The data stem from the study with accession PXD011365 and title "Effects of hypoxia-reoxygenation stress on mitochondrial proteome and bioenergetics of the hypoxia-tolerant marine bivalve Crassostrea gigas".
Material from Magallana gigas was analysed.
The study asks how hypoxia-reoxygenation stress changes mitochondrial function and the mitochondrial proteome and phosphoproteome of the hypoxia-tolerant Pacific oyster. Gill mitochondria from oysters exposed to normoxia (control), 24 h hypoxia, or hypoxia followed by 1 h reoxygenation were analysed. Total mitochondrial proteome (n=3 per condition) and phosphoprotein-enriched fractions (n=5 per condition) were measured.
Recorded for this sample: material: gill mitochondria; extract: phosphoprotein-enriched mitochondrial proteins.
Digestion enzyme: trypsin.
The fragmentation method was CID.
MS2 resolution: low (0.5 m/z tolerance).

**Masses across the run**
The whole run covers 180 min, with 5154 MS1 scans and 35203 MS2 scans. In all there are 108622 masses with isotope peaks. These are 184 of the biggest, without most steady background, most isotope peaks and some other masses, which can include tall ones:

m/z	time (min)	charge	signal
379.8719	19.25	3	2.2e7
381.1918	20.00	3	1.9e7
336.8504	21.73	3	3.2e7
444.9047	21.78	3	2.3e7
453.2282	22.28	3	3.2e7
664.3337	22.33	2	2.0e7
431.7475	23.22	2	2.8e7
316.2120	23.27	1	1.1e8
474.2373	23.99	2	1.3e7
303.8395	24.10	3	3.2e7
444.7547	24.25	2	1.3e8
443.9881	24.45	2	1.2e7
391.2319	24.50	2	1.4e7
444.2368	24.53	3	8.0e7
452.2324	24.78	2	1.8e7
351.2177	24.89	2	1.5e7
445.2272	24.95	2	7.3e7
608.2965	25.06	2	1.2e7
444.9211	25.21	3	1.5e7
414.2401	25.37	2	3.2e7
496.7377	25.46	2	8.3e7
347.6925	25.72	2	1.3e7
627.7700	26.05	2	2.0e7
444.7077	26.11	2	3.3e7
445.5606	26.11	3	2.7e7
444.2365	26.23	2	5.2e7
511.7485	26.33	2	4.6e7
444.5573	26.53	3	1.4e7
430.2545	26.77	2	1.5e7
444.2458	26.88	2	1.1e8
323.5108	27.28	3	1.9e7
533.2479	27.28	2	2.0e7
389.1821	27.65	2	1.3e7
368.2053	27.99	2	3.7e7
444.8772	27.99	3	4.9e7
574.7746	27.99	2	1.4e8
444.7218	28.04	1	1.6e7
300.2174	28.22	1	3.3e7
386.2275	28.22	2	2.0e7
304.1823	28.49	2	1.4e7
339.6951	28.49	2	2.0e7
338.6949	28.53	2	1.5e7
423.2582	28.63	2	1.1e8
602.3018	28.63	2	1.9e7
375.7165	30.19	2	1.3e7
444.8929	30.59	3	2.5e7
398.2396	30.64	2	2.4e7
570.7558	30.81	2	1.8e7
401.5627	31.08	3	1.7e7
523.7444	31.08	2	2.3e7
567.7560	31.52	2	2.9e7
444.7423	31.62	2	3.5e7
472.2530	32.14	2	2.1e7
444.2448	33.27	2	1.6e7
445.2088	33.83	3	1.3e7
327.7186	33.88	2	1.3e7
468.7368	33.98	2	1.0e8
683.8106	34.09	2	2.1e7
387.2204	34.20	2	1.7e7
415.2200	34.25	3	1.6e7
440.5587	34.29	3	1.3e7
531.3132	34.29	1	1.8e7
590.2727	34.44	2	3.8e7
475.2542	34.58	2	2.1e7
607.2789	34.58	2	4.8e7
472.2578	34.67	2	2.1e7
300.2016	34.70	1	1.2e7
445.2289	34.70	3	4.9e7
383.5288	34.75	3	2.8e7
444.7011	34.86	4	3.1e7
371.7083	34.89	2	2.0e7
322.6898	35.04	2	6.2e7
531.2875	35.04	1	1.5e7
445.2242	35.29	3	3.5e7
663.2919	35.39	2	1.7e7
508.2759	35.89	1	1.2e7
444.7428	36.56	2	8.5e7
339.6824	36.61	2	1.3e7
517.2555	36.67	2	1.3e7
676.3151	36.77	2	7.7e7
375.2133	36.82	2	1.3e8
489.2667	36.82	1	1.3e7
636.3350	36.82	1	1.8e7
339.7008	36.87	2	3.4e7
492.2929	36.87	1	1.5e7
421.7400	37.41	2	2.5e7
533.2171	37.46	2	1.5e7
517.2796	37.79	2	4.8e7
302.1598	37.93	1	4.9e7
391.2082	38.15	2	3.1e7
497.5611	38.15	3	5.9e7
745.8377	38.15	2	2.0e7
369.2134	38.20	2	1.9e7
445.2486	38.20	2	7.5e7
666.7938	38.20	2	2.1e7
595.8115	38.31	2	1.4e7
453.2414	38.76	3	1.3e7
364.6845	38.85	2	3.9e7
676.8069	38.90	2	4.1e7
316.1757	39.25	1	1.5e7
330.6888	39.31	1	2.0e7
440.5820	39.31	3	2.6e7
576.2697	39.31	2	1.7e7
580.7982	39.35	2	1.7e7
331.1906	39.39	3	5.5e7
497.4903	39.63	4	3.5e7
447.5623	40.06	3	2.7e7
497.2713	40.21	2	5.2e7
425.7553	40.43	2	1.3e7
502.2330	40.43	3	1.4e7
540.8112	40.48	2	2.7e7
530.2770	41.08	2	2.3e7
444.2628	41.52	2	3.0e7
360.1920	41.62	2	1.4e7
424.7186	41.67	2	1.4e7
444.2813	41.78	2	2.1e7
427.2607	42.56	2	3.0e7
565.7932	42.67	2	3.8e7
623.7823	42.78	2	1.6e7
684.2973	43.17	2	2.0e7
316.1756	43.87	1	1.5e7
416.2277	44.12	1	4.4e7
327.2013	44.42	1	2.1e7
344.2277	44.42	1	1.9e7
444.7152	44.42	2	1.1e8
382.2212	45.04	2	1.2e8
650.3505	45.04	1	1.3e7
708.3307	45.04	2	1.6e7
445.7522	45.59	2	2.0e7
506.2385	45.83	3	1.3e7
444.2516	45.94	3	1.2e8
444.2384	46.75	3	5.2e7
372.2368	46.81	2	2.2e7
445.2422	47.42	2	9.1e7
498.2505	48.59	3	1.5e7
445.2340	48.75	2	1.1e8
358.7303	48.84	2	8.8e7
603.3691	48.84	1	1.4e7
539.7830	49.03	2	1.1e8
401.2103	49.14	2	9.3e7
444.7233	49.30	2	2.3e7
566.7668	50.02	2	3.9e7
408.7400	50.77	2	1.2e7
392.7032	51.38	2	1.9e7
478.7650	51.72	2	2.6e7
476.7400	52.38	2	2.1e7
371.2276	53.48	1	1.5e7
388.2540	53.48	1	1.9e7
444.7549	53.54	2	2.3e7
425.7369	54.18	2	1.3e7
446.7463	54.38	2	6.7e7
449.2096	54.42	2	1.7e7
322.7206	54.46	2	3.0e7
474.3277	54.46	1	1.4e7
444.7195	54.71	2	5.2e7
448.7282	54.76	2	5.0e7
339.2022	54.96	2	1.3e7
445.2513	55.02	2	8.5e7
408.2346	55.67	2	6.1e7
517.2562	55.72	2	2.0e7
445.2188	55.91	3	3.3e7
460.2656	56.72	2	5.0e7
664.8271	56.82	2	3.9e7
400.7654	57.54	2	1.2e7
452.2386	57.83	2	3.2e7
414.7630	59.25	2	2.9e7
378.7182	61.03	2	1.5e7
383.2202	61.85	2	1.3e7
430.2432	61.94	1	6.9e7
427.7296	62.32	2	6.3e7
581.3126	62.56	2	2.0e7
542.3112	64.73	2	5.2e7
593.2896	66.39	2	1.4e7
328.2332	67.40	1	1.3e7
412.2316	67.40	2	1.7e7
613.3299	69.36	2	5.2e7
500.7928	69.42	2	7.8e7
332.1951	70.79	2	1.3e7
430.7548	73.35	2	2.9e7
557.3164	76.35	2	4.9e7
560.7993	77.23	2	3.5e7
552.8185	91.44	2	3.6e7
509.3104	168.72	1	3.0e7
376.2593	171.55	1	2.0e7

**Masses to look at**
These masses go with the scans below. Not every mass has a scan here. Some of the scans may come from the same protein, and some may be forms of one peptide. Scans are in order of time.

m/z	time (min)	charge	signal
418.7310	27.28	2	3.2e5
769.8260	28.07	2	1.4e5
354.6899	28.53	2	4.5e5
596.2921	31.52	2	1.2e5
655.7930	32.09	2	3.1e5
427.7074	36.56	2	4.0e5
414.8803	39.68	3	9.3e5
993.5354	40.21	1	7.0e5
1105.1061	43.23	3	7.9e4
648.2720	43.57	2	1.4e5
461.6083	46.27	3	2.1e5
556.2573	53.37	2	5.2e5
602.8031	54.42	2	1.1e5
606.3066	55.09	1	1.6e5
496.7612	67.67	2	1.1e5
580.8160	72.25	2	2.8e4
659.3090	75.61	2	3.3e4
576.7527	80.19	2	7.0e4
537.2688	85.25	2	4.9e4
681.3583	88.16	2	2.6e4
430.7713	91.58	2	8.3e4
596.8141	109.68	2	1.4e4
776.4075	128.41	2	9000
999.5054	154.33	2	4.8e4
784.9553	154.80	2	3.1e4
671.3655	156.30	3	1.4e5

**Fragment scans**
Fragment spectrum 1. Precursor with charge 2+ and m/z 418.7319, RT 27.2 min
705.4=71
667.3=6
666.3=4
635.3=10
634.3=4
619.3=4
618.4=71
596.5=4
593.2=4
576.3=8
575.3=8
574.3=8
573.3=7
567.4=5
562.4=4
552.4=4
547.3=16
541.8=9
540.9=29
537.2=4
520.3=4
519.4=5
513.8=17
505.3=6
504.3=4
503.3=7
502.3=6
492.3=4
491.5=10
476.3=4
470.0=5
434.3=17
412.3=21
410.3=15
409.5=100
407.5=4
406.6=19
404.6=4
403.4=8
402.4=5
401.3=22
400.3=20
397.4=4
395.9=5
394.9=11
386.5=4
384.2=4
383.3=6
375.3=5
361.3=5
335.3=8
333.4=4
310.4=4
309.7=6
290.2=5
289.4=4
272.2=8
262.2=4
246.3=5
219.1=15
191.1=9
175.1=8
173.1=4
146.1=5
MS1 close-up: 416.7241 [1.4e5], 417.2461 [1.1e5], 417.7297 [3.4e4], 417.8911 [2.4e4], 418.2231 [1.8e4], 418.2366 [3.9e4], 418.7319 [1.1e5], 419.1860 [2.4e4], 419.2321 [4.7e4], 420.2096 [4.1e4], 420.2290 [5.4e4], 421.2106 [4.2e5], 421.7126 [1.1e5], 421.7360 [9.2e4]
Ion assignments:
335.3  y3 +TSK
434.3  y4 +V
547.3  y5 +L
618.4  y6 +A
705.4  y7 +S
219.1  b2 +MS
290.2  b3 +A
502.3  b5 +LV
272.2  b3-H2O
191.1  a2
262.2  a3
409.5  precursor-H2O 2+
619.3  y6 isotope
Candidates:
* MSALVTSK (0.98)
Source protein: Endothelin-converting enzyme 1 (A0A8W8MSH3, Magallana gigas)

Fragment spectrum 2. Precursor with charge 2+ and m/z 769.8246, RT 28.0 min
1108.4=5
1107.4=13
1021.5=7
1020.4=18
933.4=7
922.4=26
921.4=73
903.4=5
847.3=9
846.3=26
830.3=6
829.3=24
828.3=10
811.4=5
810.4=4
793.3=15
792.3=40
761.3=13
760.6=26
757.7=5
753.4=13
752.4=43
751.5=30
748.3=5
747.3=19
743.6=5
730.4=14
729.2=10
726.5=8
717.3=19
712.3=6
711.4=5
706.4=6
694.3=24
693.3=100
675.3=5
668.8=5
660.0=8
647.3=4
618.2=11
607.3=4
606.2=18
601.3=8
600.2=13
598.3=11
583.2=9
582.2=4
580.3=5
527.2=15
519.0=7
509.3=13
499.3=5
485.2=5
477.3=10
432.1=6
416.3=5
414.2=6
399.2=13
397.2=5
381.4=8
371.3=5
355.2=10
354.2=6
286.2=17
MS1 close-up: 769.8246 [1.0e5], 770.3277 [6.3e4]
Ion assignments:
477.3  y4
606.2  y5 +E
693.3  y6 +S
792.3  y7 +V
921.4  y8 +E
1020.4  y9 +V
1107.4  y10 +S
668.8  y12 2+ +ND
726.5  y13 2+ +D
432.1  b4
519.0  b5 +S
618.2  b6 +V
747.3  b7 +E
846.3  b8 +V
933.4  b9 +S
675.3  y6-H2O
903.4  y8-H2O
414.2  b4-H2O
600.2  b6-H2O
729.2  b7-H2O
828.3  b8-H2O
829.3  b8-NH3
760.6  precursor-H2O 2+
607.3  y5 isotope
694.3  y6 isotope
748.3  b7 isotope
793.3  y7 isotope
830.3  b8-NH3 isotope
847.3  b8 isotope
922.4  y8 isotope
1021.5  y9 isotope
1108.4  y10 isotope
Candidates:
* SDNDSVEVSEENSK (0.99)
Source protein: Zinc transporter ZIP14 (CGI_10006199, K1PVN3, Magallana gigas)

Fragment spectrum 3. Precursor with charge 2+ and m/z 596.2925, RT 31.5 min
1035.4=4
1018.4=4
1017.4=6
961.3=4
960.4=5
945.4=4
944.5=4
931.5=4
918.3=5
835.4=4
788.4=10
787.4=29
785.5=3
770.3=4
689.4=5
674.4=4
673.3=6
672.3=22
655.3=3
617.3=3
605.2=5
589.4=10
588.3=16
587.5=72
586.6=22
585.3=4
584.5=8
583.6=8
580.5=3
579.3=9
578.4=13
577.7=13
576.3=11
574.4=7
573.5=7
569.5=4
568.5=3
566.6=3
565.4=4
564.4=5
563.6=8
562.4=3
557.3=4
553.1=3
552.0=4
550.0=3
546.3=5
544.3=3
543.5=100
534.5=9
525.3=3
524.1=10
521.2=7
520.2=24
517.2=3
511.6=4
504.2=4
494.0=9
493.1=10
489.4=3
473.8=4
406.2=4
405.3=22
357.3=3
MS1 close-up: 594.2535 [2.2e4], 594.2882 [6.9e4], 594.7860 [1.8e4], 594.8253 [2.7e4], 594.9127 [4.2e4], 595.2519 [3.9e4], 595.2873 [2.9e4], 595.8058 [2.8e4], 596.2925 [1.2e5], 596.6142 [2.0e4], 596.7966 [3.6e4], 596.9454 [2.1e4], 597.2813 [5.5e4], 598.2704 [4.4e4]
Ion assignments:
405.3  y3 +MVR
520.2  y4 +D
835.4  y7 +VTD
1035.4  y9 +AE
357.3  b3 +RAE
557.3  b5 +VT
672.3  b6 +D
787.4  b7 +D
918.3  b8 +M
617.3  y5-H2O
655.3  b6-NH3
770.3  b7-NH3
587.5  precursor-H2O 2+
406.2  y3 isotope
521.2  y4 isotope
673.3  b6 isotope
788.4  b7 isotope
Candidates:
* RAEVTDDMVR (0.99)
Source protein: Tryptophan--tRNA ligase, cytoplasmic (A0A8W8L106, Magallana gigas)

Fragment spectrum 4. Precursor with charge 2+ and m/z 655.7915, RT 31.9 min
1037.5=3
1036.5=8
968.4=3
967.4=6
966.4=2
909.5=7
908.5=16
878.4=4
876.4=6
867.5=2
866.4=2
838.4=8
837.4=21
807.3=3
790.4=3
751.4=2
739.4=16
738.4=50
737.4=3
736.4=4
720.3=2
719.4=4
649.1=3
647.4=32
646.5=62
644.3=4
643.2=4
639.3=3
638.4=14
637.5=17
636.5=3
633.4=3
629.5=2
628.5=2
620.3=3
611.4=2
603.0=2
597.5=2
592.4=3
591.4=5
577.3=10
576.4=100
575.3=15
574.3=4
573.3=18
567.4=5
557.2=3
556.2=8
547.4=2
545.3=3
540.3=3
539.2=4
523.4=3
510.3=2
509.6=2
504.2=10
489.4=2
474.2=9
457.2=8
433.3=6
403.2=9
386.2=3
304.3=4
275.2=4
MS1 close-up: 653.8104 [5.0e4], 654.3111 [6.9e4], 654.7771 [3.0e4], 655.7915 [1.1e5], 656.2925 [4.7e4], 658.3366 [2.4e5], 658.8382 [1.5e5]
Ion assignments:
304.3  y2 +ER
433.3  y3 +E
504.2  y4 +A
575.3  y5 +A
738.4  y6 +Y
837.4  y7 +V
908.5  y8 +A
1036.5  y9 +Q
275.2  b2 +C(cam)N
403.2  b3 +Q
474.2  b4 +A
573.3  b5 +V
736.4  b6 +Y
807.3  b7 +A
878.4  b8 +A
386.2  b3-NH3
457.2  b4-NH3
556.2  b5-NH3
719.4  b6-NH3
790.4  b7-NH3
545.3  a5
646.5  precursor-H2O 2+
574.3  b5 isotope
739.4  y6 isotope
838.4  y7 isotope
909.5  y8 isotope
1037.5  y9 isotope
Candidates:
* C(cam)NQAVYAAEER (0.99)
Source protein: a variant or close relative of Muscle LIM protein Mlp84B (CGI_10003462, K1R781, Magallana gigas)

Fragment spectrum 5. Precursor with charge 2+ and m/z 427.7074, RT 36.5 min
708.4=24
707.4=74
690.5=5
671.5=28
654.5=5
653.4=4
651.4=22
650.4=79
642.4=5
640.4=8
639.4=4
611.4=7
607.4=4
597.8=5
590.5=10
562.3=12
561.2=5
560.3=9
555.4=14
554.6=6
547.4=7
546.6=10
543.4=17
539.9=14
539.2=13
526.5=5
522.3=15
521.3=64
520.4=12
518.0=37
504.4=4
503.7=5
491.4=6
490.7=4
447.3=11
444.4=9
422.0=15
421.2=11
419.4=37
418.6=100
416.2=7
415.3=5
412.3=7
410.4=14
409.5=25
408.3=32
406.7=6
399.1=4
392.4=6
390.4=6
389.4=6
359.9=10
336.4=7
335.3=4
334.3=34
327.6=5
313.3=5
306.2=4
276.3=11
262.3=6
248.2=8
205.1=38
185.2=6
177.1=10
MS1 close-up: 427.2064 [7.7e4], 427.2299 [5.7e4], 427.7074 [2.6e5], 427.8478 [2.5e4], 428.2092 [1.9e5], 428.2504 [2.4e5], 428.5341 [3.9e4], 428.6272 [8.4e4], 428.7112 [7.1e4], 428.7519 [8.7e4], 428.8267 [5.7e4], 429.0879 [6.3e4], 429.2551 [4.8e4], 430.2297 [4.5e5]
Ion assignments:
248.2  y2 +TK
408.3  y3 +C(cam)
521.3  y4 +I
650.4  y5 +E
707.4  y6 +G
205.1  b2 +FG
334.3  b3 +E
447.3  b4 +I
607.4  b5 +C(cam)
504.4  y4-NH3
177.1  a2
306.2  a3
418.6  precursor-H2O 2+
522.3  y4 isotope
651.4  y5 isotope
Candidates:
* FGEIC(cam)TK (0.99)
Source protein: DZIP3-like HEPN domain-containing protein (A0A8W8JX10, Magallana gigas)

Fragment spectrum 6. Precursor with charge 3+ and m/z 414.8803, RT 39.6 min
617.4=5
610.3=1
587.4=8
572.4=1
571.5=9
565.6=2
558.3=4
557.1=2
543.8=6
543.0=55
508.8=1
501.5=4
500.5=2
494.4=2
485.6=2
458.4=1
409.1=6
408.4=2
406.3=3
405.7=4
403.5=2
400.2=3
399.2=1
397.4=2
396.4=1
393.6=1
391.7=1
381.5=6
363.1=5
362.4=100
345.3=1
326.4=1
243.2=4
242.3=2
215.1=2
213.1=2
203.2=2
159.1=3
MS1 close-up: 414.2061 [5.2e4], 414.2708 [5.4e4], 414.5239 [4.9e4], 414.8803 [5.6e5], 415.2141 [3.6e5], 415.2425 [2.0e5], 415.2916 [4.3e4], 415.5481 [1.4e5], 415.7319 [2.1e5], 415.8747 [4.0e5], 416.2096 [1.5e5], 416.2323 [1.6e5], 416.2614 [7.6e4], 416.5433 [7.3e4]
Ion assignments:
501.5  y3 +YYR
494.4  y7 2+
543.0  y8 2+ +P
362.4  y8 3+
571.5  y9 2+ +G
Candidates:
* TGPFKPNYYR (0.90)
Source protein: Adenosylhomocysteinase (A0A8W8LLR5, Magallana gigas)

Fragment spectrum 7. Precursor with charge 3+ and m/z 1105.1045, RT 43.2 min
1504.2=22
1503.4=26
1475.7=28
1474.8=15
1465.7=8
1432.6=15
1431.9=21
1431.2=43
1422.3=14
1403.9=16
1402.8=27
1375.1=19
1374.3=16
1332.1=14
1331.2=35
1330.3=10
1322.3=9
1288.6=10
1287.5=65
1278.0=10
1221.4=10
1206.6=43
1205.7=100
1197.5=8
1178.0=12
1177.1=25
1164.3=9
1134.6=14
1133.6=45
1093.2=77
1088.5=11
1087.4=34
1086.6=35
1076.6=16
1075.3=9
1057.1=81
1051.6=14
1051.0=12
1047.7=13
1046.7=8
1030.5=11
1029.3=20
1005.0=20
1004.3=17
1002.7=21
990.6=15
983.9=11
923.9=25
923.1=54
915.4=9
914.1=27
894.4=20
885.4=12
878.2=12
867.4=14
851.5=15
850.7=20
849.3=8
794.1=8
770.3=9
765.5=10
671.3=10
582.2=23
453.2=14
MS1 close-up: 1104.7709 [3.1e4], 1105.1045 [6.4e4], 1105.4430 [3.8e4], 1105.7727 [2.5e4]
Ion assignments: none made
Candidates: unknown

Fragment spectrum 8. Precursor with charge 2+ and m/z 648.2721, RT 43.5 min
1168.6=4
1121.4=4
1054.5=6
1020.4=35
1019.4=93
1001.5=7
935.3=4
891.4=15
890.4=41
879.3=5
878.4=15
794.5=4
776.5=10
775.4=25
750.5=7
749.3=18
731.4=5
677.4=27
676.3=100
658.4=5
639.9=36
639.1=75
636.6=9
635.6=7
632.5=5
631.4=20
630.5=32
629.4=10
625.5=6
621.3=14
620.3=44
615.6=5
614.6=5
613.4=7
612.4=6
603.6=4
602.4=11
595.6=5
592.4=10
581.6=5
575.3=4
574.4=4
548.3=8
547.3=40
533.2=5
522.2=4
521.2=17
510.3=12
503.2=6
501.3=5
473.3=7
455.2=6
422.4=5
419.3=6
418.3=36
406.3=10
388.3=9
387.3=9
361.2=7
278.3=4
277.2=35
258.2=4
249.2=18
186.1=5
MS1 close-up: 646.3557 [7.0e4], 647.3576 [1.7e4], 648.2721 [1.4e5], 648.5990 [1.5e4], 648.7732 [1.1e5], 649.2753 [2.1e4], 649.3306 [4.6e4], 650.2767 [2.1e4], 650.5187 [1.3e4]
Ion assignments:
361.2  y3 +GER
418.3  y4 +G
547.3  y5 +E
676.3  y6 +E
775.4  y7 +V
890.4  y8 +D
1019.4  y9 +E
510.3  y9 2+
277.2  b2 +FE
406.3  b3 +E
521.2  b4 +D
620.3  b5 +V
749.3  b6 +E
878.4  b7 +E
935.3  b8 +G
1121.4  b10 +GE
658.4  y6-H2O
1001.5  y9-H2O
503.2  b4-H2O
602.4  b5-H2O
731.4  b6-H2O
249.2  a2
592.4  a5
639.1  precursor-H2O 2+
419.3  y4 isotope
522.2  b4 isotope
548.3  y5 isotope
621.3  b5 isotope
677.4  y6 isotope
750.5  b6 isotope
776.5  y7 isotope
879.3  b7 isotope
891.4  y8 isotope
1020.4  y9 isotope
Candidates:
* FEEDVEEGGER (0.99)
Source protein: Anion exchange protein (A0A8W8KXZ1, Magallana gigas)

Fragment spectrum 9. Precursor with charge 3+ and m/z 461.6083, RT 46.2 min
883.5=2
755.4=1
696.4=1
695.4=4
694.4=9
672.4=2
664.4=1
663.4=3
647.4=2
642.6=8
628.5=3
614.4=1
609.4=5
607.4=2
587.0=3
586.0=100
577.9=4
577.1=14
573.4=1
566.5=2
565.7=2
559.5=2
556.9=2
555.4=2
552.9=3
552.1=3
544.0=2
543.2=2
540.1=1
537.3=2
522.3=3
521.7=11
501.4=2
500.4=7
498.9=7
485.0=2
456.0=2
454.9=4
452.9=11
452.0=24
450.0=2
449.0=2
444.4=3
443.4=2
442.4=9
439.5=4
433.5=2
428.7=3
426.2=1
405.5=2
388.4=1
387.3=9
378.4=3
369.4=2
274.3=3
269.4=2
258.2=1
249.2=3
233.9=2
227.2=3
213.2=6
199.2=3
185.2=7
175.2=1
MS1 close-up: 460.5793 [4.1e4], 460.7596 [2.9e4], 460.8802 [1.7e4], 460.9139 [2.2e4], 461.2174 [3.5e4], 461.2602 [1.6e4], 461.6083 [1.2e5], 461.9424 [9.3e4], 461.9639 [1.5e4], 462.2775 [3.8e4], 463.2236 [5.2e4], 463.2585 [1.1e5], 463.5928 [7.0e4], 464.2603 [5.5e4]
Ion assignments:
274.3  y2 +VR
387.3  y3 +L
500.4  y4 +L
628.5  y5 +Q
663.4  y11 2+
378.4  b7 2+
442.4  b8 2+ +Q
498.9  b9 2+ +L
555.4  b10 2+ +L
522.3  b5-H2O
388.4  y3 isotope
501.4  y4 isotope
Candidates:
* GQQLLQSQLLVR (0.90)
Source protein: Hemicentin-1 (A0A8W8NFL9, Magallana gigas)

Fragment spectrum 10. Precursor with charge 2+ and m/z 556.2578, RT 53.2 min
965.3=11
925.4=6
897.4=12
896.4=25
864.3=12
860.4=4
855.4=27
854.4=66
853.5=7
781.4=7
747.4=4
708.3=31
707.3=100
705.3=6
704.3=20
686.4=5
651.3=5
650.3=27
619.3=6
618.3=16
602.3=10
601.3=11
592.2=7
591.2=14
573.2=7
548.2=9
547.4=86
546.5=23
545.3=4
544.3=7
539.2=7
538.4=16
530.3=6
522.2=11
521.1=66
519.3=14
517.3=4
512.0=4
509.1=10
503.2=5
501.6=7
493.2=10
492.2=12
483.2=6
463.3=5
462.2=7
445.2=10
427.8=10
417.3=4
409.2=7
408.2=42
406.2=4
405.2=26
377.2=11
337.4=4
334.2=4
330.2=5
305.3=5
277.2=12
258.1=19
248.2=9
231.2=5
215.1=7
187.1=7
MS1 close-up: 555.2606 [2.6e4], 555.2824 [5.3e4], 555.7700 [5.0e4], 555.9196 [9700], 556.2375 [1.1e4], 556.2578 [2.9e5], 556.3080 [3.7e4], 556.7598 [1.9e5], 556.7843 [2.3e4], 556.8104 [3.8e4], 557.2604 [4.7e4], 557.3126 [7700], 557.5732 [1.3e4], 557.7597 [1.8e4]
Compared with scan 5, this peptide measures about 257.10 Da heavier. Recurring here: that scan's y2, y3, y5 and y6. Shifted by that mass: that scan's b2 to 462.2 (b5 here), b3 to 591.2 (b6 here), b4 to 704.3 (b7 here), b5 to 864.3 (b8 here).
Ion assignments:
248.2  y2 +TK
408.2  y3 +C(cam)
650.3  y5 +EI
707.3  y6 +G
854.4  y7 +F
427.8  y7 2+
492.2  y8 2+ +E
258.1  b3 +AGE
405.2  b4 +F
462.2  b5 +G
591.2  b6 +E
704.3  b7 +I
864.3  b8 +C(cam)
965.3  b9 +T
231.2  y2-NH3
503.2  y4-H2O
573.2  b6-H2O
686.4  b7-H2O
377.2  a4
521.1  y4 or y9 2+
547.4  precursor-H2O 2+
406.2  b4 isotope
409.2  y3 isotope
592.2  b6 isotope
651.3  y5 isotope
705.3  b7 isotope
708.3  y6 isotope
855.4  y7 isotope
Candidates:
* AGEFGEIC(cam)TK (0.99)
Source protein: DZIP3-like HEPN domain-containing protein (A0A8W8JX10, Magallana gigas)

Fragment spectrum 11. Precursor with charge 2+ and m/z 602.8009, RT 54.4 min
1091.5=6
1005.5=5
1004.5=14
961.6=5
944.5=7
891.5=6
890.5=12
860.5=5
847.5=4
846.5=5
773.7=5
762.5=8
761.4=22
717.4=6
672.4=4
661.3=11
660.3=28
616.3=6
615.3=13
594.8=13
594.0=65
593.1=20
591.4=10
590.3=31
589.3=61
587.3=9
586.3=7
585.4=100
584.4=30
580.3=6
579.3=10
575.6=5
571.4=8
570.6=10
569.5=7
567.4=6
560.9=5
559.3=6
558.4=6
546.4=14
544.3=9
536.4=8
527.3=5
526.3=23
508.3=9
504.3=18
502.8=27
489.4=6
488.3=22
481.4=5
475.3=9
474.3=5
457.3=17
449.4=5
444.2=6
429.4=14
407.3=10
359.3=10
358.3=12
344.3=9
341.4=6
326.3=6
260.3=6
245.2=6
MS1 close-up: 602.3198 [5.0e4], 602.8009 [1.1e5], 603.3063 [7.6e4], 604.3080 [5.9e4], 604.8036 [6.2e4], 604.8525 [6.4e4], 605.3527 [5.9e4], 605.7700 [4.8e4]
Ion assignments:
488.3  y4
761.4  y6 +C(cam)I
890.5  y7 +E
1004.5  y8 +N
502.8  y8 2+
1091.5  y9 +S
546.4  y9 2+
444.2  b4
717.4  b6 +C(cam)I
846.5  b7 +E
341.4  y3-H2O
584.4  y5-NH3
587.3  b5-NH3
594.0  precursor-H2O 2+
489.4  y4 isotope
762.5  y6 isotope
891.5  y7 isotope
1005.5  y8 isotope
Candidates:
* ISNEC(cam)IELAR (0.99)
Source protein: VPS37 C-terminal domain-containing protein (A0A8W8LBP8, Magallana gigas)

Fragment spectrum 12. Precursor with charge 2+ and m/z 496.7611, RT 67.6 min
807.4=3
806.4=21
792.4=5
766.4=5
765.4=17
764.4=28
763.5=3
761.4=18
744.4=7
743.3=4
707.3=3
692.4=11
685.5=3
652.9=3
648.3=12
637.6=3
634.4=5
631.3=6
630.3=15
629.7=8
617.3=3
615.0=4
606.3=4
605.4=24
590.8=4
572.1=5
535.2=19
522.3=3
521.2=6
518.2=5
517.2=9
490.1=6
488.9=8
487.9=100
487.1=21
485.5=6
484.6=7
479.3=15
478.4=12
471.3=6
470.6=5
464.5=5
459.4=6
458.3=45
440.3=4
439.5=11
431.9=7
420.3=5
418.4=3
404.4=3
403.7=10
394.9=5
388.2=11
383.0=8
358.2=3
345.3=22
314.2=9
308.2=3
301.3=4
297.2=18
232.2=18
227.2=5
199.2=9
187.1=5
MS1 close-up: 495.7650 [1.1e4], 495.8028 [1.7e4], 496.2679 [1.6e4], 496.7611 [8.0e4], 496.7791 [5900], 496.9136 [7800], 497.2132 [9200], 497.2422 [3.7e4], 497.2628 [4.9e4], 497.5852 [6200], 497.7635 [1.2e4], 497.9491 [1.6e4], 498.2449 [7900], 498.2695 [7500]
Ion assignments:
232.2  y2 +GR
345.3  y3 +L
458.3  y4 +I
605.4  y5 +F
692.4  y6 +S
806.4  y7 +N
403.7  y7 2+
187.1  b2 +GE
388.2  b4 +NS
535.2  b5 +F
648.3  b6 +I
761.4  b7 +L
517.2  b5-H2O
630.3  b6-H2O
743.3  b7-H2O
744.4  b7-NH3
487.9  precursor-H2O 2+
459.4  y4 isotope
606.3  y5 isotope
807.4  y7 isotope
Candidates:
* GENSFILGR (0.99)
Source protein: Putative sodium-coupled neutral amino acid transporter 11 (A0A8W8MGP3, Magallana gigas)

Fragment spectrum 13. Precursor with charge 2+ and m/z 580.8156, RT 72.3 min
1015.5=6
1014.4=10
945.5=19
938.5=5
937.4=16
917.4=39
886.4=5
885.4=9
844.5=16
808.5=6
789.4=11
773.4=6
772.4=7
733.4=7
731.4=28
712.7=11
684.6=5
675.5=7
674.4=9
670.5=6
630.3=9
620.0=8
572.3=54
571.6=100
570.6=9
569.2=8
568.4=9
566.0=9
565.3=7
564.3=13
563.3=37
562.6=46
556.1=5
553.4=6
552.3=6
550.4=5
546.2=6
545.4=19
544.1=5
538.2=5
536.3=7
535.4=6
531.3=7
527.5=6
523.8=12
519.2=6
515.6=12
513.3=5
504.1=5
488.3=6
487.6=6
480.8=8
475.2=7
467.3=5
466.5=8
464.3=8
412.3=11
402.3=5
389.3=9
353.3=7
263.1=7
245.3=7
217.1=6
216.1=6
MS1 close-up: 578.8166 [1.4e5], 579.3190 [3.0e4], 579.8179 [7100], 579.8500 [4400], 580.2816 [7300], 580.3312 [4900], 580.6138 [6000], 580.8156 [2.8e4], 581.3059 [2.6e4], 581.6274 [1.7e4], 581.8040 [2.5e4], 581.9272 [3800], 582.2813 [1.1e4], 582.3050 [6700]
Ion assignments:
630.3  y5
731.4  y6 +T
844.5  y7 +L
945.5  y8 +T
523.8  y9 2+ +T
216.1  b2 +NT
531.3  b5 +TLT
412.3  b4-H2O
513.3  b5-H2O
571.6  precursor-H2O 2+
Candidates:
* NTTLTDLNIR (0.95)
Source protein: T-complex-associated testis-expressed protein 1 (CGI_10025394, K1R202, Magallana gigas)

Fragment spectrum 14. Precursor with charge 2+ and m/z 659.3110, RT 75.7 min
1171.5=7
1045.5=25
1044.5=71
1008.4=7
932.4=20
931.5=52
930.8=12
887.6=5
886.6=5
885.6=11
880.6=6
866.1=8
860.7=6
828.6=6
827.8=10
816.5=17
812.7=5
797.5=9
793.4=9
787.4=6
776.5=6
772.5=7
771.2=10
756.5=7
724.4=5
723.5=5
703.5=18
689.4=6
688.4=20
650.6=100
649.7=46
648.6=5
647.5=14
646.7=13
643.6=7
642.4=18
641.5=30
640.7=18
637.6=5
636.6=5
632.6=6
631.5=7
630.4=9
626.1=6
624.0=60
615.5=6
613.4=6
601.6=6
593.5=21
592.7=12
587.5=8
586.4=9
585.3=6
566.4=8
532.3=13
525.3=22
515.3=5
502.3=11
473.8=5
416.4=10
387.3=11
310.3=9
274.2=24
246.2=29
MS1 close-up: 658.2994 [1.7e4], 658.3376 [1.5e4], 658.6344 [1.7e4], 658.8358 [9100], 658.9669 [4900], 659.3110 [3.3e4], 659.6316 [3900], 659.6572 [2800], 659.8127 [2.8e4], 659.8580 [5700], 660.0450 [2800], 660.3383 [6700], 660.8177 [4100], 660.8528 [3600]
Ion assignments:
310.3  y2 +YK
525.3  y4 +SQ
688.4  y5 +Y
816.5  y6 +Q
931.5  y7 +D
1044.5  y8 +I
274.2  b2 +C(cam)I
387.3  b3 +I
502.3  b4 +D
630.4  b5 +Q
793.4  b6 +Y
1008.4  b8 +SQ
1171.5  b9 +Y
613.4  b5-NH3
776.5  b6-NH3
246.2  a2
650.6  precursor-H2O 2+
689.4  y5 isotope
932.4  y7 isotope
1045.5  y8 isotope
Candidates:
* C(cam)IIDQYSQYK (0.99)
Source protein: Endothelin-converting enzyme 1 (A0A8W8MSH3, Magallana gigas)

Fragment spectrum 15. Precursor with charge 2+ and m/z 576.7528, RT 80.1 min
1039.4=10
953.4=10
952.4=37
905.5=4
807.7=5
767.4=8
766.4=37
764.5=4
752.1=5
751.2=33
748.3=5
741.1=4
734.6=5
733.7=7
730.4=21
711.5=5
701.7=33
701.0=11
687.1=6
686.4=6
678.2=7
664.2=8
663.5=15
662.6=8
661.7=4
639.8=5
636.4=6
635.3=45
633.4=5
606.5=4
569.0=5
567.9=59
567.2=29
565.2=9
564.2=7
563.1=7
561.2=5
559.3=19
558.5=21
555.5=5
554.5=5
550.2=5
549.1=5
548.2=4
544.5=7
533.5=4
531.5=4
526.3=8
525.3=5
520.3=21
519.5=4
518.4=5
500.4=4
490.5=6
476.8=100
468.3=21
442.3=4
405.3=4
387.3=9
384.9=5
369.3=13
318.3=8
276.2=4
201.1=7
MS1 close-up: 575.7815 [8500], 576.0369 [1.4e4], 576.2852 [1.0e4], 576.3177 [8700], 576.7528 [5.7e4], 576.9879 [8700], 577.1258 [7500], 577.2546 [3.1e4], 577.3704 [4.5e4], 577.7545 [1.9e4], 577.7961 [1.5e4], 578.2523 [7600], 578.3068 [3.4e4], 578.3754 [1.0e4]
Ion assignments:
276.2  y2 +TR
405.3  y3 +E
635.3  y5 +DD
318.3  y5 2+
766.4  y6 +M
952.4  y7 +W
476.8  y7 2+
1039.4  y8 +S
201.1  b2 +LS
387.3  b3 +W
518.4  b4 +M
633.4  b5 +D
369.3  b3-H2O
730.4  b6-H2O
520.3  y4 or y8 2+
567.9  precursor-H2O 2+
636.4  y5 isotope
767.4  y6 isotope
953.4  y7 isotope
Candidates:
* LSWMDDETR (0.99)
Source protein: Endothelin-converting enzyme 1 (A0A8W8MSH3, Magallana gigas)

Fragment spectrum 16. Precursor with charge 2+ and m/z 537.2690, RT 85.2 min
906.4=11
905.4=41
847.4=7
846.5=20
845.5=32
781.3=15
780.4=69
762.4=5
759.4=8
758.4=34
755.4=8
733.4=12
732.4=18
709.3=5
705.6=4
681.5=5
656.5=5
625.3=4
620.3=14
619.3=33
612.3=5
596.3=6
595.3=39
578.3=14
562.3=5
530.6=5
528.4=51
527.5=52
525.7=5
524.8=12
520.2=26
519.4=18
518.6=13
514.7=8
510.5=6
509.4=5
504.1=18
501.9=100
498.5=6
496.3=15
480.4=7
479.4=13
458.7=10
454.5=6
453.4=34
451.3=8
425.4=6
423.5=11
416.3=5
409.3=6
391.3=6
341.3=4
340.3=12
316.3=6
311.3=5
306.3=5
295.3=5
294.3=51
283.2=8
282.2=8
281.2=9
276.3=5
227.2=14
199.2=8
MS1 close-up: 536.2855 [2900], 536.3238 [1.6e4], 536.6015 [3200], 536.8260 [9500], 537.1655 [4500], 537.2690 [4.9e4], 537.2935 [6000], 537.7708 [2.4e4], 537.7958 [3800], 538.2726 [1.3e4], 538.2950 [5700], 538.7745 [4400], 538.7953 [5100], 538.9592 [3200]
Ion assignments:
294.3  y2 +FK
409.3  y3 +D
496.3  y4 +S
595.3  y5 +V
758.4  y6 +Y
905.4  y7 +F
453.4  y7 2+
501.9  y8 2+ +P
316.3  b3 +APF
578.3  b5 +YV
780.4  b7 +SD
276.3  y2-H2O
391.3  y3-H2O
762.4  b7-H2O
596.3  y5 isotope
759.4  y6 isotope
781.3  b7 isotope
906.4  y7 isotope
Candidates:
* APFYVSDFK (0.99)
Source protein: Anion exchange protein (A0A8W8KXZ1, Magallana gigas)

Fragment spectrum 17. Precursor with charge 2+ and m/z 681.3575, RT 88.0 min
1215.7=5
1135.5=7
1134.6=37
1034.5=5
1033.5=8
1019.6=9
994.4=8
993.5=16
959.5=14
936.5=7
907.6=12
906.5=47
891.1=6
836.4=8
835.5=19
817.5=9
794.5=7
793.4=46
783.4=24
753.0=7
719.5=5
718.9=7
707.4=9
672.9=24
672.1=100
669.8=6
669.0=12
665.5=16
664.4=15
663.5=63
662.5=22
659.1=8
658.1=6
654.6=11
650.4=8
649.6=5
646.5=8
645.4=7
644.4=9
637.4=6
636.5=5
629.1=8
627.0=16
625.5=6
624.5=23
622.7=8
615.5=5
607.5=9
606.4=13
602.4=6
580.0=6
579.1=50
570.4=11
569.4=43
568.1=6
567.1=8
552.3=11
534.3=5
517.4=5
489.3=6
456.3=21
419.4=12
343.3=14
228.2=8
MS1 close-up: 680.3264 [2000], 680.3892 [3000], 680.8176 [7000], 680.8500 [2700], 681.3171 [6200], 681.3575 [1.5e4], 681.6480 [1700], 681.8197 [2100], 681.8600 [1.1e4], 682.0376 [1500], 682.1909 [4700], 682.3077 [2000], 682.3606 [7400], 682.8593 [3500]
Ion assignments:
419.4  y4
579.1  y5 +C(cam)
793.4  y7 +IT
906.5  y8 +L
1019.6  y9 +I
1134.6  y10 +D
624.5  y11 2+ +I
228.2  b2 +NI
343.3  b3 +D
456.3  b4 +I
569.4  b5 +L
783.4  b7 +IT
1215.7  b11
552.3  b5-NH3
665.5  b6-NH3
672.1  precursor-H2O 2+
570.4  b5 isotope
580.0  y5 isotope
794.5  y7 isotope
907.6  y8 isotope
1135.5  y10 isotope
Candidates:
* NIDILITC(cam)TGNK (0.99)
Source protein: Adenosylhomocysteinase (A0A8W8LLR5, Magallana gigas)

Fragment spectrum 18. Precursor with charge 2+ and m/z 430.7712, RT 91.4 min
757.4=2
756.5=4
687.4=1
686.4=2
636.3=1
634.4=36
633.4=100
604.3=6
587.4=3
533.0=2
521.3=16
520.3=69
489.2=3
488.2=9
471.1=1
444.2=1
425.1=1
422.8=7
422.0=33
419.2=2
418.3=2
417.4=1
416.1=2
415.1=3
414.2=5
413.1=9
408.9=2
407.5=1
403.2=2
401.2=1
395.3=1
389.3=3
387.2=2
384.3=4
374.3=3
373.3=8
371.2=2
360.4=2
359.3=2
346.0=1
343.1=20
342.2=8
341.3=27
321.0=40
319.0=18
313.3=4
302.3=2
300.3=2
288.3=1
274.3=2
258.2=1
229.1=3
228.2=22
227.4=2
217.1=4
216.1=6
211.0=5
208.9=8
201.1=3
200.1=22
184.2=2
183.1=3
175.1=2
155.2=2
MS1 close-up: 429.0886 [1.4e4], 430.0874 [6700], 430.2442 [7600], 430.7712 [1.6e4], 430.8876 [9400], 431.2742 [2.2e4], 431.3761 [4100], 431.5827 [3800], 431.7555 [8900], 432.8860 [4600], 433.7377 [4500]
Ion assignments:
373.3  y3 +VVR
520.3  y4 +F
633.4  y5 +L
228.2  b2 +NL
341.3  b3 +L
488.2  b4 +F
587.4  b5 +V
200.1  a2
313.3  a3
422.0  precursor-H2O 2+
489.2  b4 isotope
521.3  y4 isotope
634.4  y5 isotope
Candidates:
* NLLFVVR (0.99)
Source protein: Endothelin-converting enzyme 1 (A0A8W8MSH3, Magallana gigas)

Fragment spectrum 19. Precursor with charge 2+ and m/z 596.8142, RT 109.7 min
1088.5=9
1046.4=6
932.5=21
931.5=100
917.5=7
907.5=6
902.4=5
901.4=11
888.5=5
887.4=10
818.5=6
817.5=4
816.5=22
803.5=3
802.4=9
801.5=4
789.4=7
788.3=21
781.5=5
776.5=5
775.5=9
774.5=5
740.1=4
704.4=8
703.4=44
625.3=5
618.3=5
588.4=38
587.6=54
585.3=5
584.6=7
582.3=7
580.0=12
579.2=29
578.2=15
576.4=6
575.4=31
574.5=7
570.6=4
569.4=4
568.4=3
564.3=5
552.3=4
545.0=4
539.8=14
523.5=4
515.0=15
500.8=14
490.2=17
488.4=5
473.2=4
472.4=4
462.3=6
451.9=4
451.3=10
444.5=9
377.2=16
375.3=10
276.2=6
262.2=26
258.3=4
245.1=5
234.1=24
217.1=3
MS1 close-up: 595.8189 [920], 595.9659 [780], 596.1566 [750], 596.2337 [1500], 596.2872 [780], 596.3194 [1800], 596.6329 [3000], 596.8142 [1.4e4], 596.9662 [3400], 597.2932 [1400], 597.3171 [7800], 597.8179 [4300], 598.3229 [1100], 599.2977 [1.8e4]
Ion assignments:
276.2  y2 +EK
375.3  y3 +V
488.4  y4 +L
575.4  y5 +S
703.4  y6 +Q
816.5  y7 +I
931.5  y8 +D
539.8  y9 2+ +F
262.2  b2 +NF
377.2  b3 +D
490.2  b4 +I
618.3  b5 +Q
818.5  b7 +SL
917.5  b8 +V
1046.4  b9 +E
245.1  b2-NH3
472.4  b4-H2O
473.2  b4-NH3
801.5  b7-NH3
234.1  a2
462.3  a4
587.6  precursor-H2O 2+
576.4  y5 isotope
704.4  y6 isotope
817.5  y7 isotope
932.5  y8 isotope
Candidates:
* NFDIQSLVEK (0.99)
Source protein: Endothelin-converting enzyme 1 (A0A8W8MSH3, Magallana gigas)

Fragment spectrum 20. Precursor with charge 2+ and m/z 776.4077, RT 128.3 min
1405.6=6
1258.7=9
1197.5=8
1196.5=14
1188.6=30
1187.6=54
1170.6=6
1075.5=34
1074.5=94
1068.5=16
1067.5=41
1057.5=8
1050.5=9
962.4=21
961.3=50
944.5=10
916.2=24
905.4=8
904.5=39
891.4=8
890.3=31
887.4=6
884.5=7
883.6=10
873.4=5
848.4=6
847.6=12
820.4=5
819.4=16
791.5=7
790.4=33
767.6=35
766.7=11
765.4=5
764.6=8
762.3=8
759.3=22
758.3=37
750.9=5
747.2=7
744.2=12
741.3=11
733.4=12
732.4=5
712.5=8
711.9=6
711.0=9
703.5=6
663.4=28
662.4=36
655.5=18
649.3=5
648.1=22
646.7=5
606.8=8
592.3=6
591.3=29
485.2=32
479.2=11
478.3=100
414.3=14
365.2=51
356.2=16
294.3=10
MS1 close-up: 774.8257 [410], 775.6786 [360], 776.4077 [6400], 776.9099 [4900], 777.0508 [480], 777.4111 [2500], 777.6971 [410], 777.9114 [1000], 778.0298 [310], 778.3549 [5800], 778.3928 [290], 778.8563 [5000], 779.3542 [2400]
Ion assignments:
294.3  y2 +M(ox)K
365.2  y3 +A
478.3  y4 +I
591.3  y5 +I
662.4  y6 +A
733.4  y7 +A
790.4  y8 +G
904.5  y9 +N
1067.5  y10 +Y
1196.5  y11 +E
655.5  y12 2+ +L
356.2  b3 +(ac)-SIL
485.2  b4 +E
762.3  b6 +YN
819.4  b7 +G
890.3  b8 +A
961.3  b9 +A
1074.5  b10 +I
1187.6  b11 +I
1258.7  b12 +A
1405.6  b13 +M(ox)
887.4  y9-NH3
1050.5  y10-NH3
744.2  b6-H2O
873.4  b8-NH3
944.5  b9-NH3
1057.5  b10-NH3
1170.6  b11-NH3
767.6  precursor-H2O 2+
479.2  y4 isotope
592.3  y5 isotope
791.5  y8 isotope
820.4  b7 isotope
891.4  b8 isotope
905.4  y9 isotope
962.4  b9 isotope
1068.5  y10 isotope
1075.5  b10 isotope
1188.6  b11 isotope
1197.5  y11 isotope
Candidates:
* (ac)-SILEYNGAAIIAM(ox)K (0.99)
Source protein: Proteasome subunit beta (A0A8W8MB27, Magallana gigas)

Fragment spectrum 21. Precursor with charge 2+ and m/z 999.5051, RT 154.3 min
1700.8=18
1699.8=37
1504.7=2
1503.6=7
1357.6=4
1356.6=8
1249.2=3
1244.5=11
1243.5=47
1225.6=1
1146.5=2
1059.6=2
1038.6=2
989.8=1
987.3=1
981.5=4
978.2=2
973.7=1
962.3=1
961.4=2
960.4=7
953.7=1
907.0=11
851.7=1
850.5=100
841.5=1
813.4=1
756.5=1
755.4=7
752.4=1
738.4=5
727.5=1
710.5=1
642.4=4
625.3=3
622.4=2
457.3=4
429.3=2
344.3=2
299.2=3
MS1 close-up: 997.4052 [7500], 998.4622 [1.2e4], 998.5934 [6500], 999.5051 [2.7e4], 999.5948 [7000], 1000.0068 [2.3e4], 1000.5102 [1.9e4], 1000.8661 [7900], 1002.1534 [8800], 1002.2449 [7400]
Ion assignments:
813.4  y6
960.4  y7 +F
1243.5  y10 +PSV
1356.6  y11 +L
1503.6  y12 +F
1699.8  y14 +PV
850.5  y14 2+
907.0  y15 2+ +I
299.2  b3 +NAI
642.4  b6 +PVF
755.4  b7 +L
1038.6  b10 +PSV
625.3  b6-NH3
738.4  b7-NH3
756.5  b7 isotope
961.4  y7 isotope
1244.5  y10 isotope
1357.6  y11 isotope
1504.7  y12 isotope
1700.8  y14 isotope
Candidates:
* NAIPVFLPSVFC(cam)DDYLK (0.99)
Source protein: NADH dehydrogenase (Ubiquinone) complex I, assembly factor 6 (A0A8W8KC76, Magallana gigas)

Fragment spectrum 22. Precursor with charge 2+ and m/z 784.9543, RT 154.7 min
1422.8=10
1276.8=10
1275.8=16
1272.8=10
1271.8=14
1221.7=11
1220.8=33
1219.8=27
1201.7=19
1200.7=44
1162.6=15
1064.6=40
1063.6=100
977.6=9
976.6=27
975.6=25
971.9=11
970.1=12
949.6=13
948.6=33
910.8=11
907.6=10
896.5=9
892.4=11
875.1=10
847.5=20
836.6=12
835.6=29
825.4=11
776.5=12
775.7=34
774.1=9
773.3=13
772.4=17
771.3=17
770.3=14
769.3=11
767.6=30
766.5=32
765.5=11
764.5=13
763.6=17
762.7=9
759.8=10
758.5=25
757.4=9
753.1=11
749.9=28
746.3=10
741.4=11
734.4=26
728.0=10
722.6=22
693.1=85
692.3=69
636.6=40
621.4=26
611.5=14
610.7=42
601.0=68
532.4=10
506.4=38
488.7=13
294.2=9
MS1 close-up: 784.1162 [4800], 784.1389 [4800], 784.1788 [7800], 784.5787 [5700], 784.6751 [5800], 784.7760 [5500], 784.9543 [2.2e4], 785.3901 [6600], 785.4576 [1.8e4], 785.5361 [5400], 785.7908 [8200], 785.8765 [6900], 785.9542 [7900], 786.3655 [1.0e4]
Ion assignments: none made
Candidates: none found

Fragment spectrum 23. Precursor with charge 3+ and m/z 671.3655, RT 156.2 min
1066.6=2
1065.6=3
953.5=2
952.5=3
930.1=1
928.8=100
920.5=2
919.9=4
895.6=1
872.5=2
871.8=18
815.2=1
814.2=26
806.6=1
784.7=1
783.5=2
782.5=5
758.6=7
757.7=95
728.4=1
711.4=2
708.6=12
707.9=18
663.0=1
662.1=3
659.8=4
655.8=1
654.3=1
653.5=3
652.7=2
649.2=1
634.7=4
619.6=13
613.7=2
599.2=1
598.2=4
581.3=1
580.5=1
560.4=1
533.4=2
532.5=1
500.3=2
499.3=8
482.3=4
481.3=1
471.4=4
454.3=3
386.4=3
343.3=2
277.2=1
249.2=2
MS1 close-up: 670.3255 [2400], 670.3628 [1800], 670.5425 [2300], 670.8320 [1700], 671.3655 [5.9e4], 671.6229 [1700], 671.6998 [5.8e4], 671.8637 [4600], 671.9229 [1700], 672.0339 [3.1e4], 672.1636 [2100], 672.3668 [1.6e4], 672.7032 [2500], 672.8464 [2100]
Ion assignments:
782.5  y7
634.7  y12 2+
707.9  y13 2+ +F
757.7  y14 2+ +V
814.2  y15 2+ +I
871.8  y16 2+ +D
928.8  y17 2+ +N
619.6  y17 3+
386.4  b4
499.3  b5 +I
598.2  b6 +V
708.6  b14 2+
482.3  b5-NH3
471.4  a5
500.3  b5 isotope
599.2  b6 isotope
783.5  y7 isotope
Candidates:
* GVNDIVFDIASVANSHLLK (0.90)
Source protein: NADH dehydrogenase (Ubiquinone) complex I, assembly factor 6 (A0A8W8KC76, Magallana gigas)

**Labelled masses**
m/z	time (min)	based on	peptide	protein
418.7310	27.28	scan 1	MSALVTSK	Endothelin-converting enzyme 1 (A0A8W8MSH3)
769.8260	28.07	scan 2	SDNDSVEVSEENSK	Zinc transporter ZIP14 (K1PVN3)
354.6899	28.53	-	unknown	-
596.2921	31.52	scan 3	RAEVTDDMVR	Tryptophan--tRNA ligase, cytoplasmic (A0A8W8L106)
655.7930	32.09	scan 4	C(cam)NQAVYAAEER	a variant or close relative of Muscle LIM protein Mlp84B (K1R781)
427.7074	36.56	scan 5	FGEIC(cam)TK	DZIP3-like HEPN domain-containing protein (A0A8W8JX10)
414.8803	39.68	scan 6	TGPFKPNYYR	Adenosylhomocysteinase (A0A8W8LLR5)
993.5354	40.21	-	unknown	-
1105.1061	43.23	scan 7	unknown	-
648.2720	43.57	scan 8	FEEDVEEGGER	Anion exchange protein (A0A8W8KXZ1)
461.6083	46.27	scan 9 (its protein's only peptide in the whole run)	GQQLLQSQLLVR	Hemicentin-1 (A0A8W8NFL9) (rests on one peptide)
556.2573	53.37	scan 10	AGEFGEIC(cam)TK	DZIP3-like HEPN domain-containing protein (A0A8W8JX10)
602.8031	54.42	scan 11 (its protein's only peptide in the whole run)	ISNEC(cam)IELAR	VPS37 C-terminal domain-containing protein (A0A8W8LBP8) (rests on one peptide)
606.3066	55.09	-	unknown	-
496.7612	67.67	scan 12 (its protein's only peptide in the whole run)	GENSFILGR	Putative sodium-coupled neutral amino acid transporter 11 (A0A8W8MGP3) (rests on one peptide)
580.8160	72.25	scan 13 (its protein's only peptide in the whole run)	NTTLTDLNIR	T-complex-associated testis-expressed protein 1 (K1R202) (rests on one peptide)
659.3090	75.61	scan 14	C(cam)IIDQYSQYK	Endothelin-converting enzyme 1 (A0A8W8MSH3)
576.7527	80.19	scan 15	LSWMDDETR	Endothelin-converting enzyme 1 (A0A8W8MSH3)
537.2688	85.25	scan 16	APFYVSDFK	Anion exchange protein (A0A8W8KXZ1)
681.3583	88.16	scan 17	NIDILITC(cam)TGNK	Adenosylhomocysteinase (A0A8W8LLR5)
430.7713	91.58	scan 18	NLLFVVR	Endothelin-converting enzyme 1 (A0A8W8MSH3)
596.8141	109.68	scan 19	NFDIQSLVEK	Endothelin-converting enzyme 1 (A0A8W8MSH3)
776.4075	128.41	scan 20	(ac)-SILEYNGAAIIAM(ox)K	Proteasome subunit beta (A0A8W8MB27)
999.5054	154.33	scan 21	NAIPVFLPSVFC(cam)DDYLK	NADH dehydrogenase (Ubiquinone) complex I, assembly factor 6 (A0A8W8KC76)
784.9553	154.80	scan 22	unknown	-
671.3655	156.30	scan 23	GVNDIVFDIASVANSHLLK	NADH dehydrogenase (Ubiquinone) complex I, assembly factor 6 (A0A8W8KC76)

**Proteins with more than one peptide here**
- Scans 1, 14, 15, 18 and 19: 5 peptides of Endothelin-converting enzyme 1 (A0A8W8MSH3, Magallana gigas). These scans cover residues 253-262, 413-420, 521-529, 576-582 and 683-692 of its 809 residues.
- Scans 5 and 10: 2 peptides of DZIP3-like HEPN domain-containing protein (A0A8W8JX10, Magallana gigas). These scans cover residues 51-60 of its 835 residues.
- Scans 6 and 17: 2 peptides of Adenosylhomocysteinase (A0A8W8LLR5, Magallana gigas). These scans cover residues 367-378 and 521-530 of its 531 residues.
- Scans 8 and 16: 2 peptides of Anion exchange protein (A0A8W8KXZ1, Magallana gigas). These scans cover residues 121-131 and 483-491 of its 1168 residues.
- Scans 21 and 23: 2 peptides of NADH dehydrogenase (Ubiquinone) complex I, assembly factor 6 (A0A8W8KC76, Magallana gigas). These scans cover residues 248-266 and 277-293 of its 326 residues.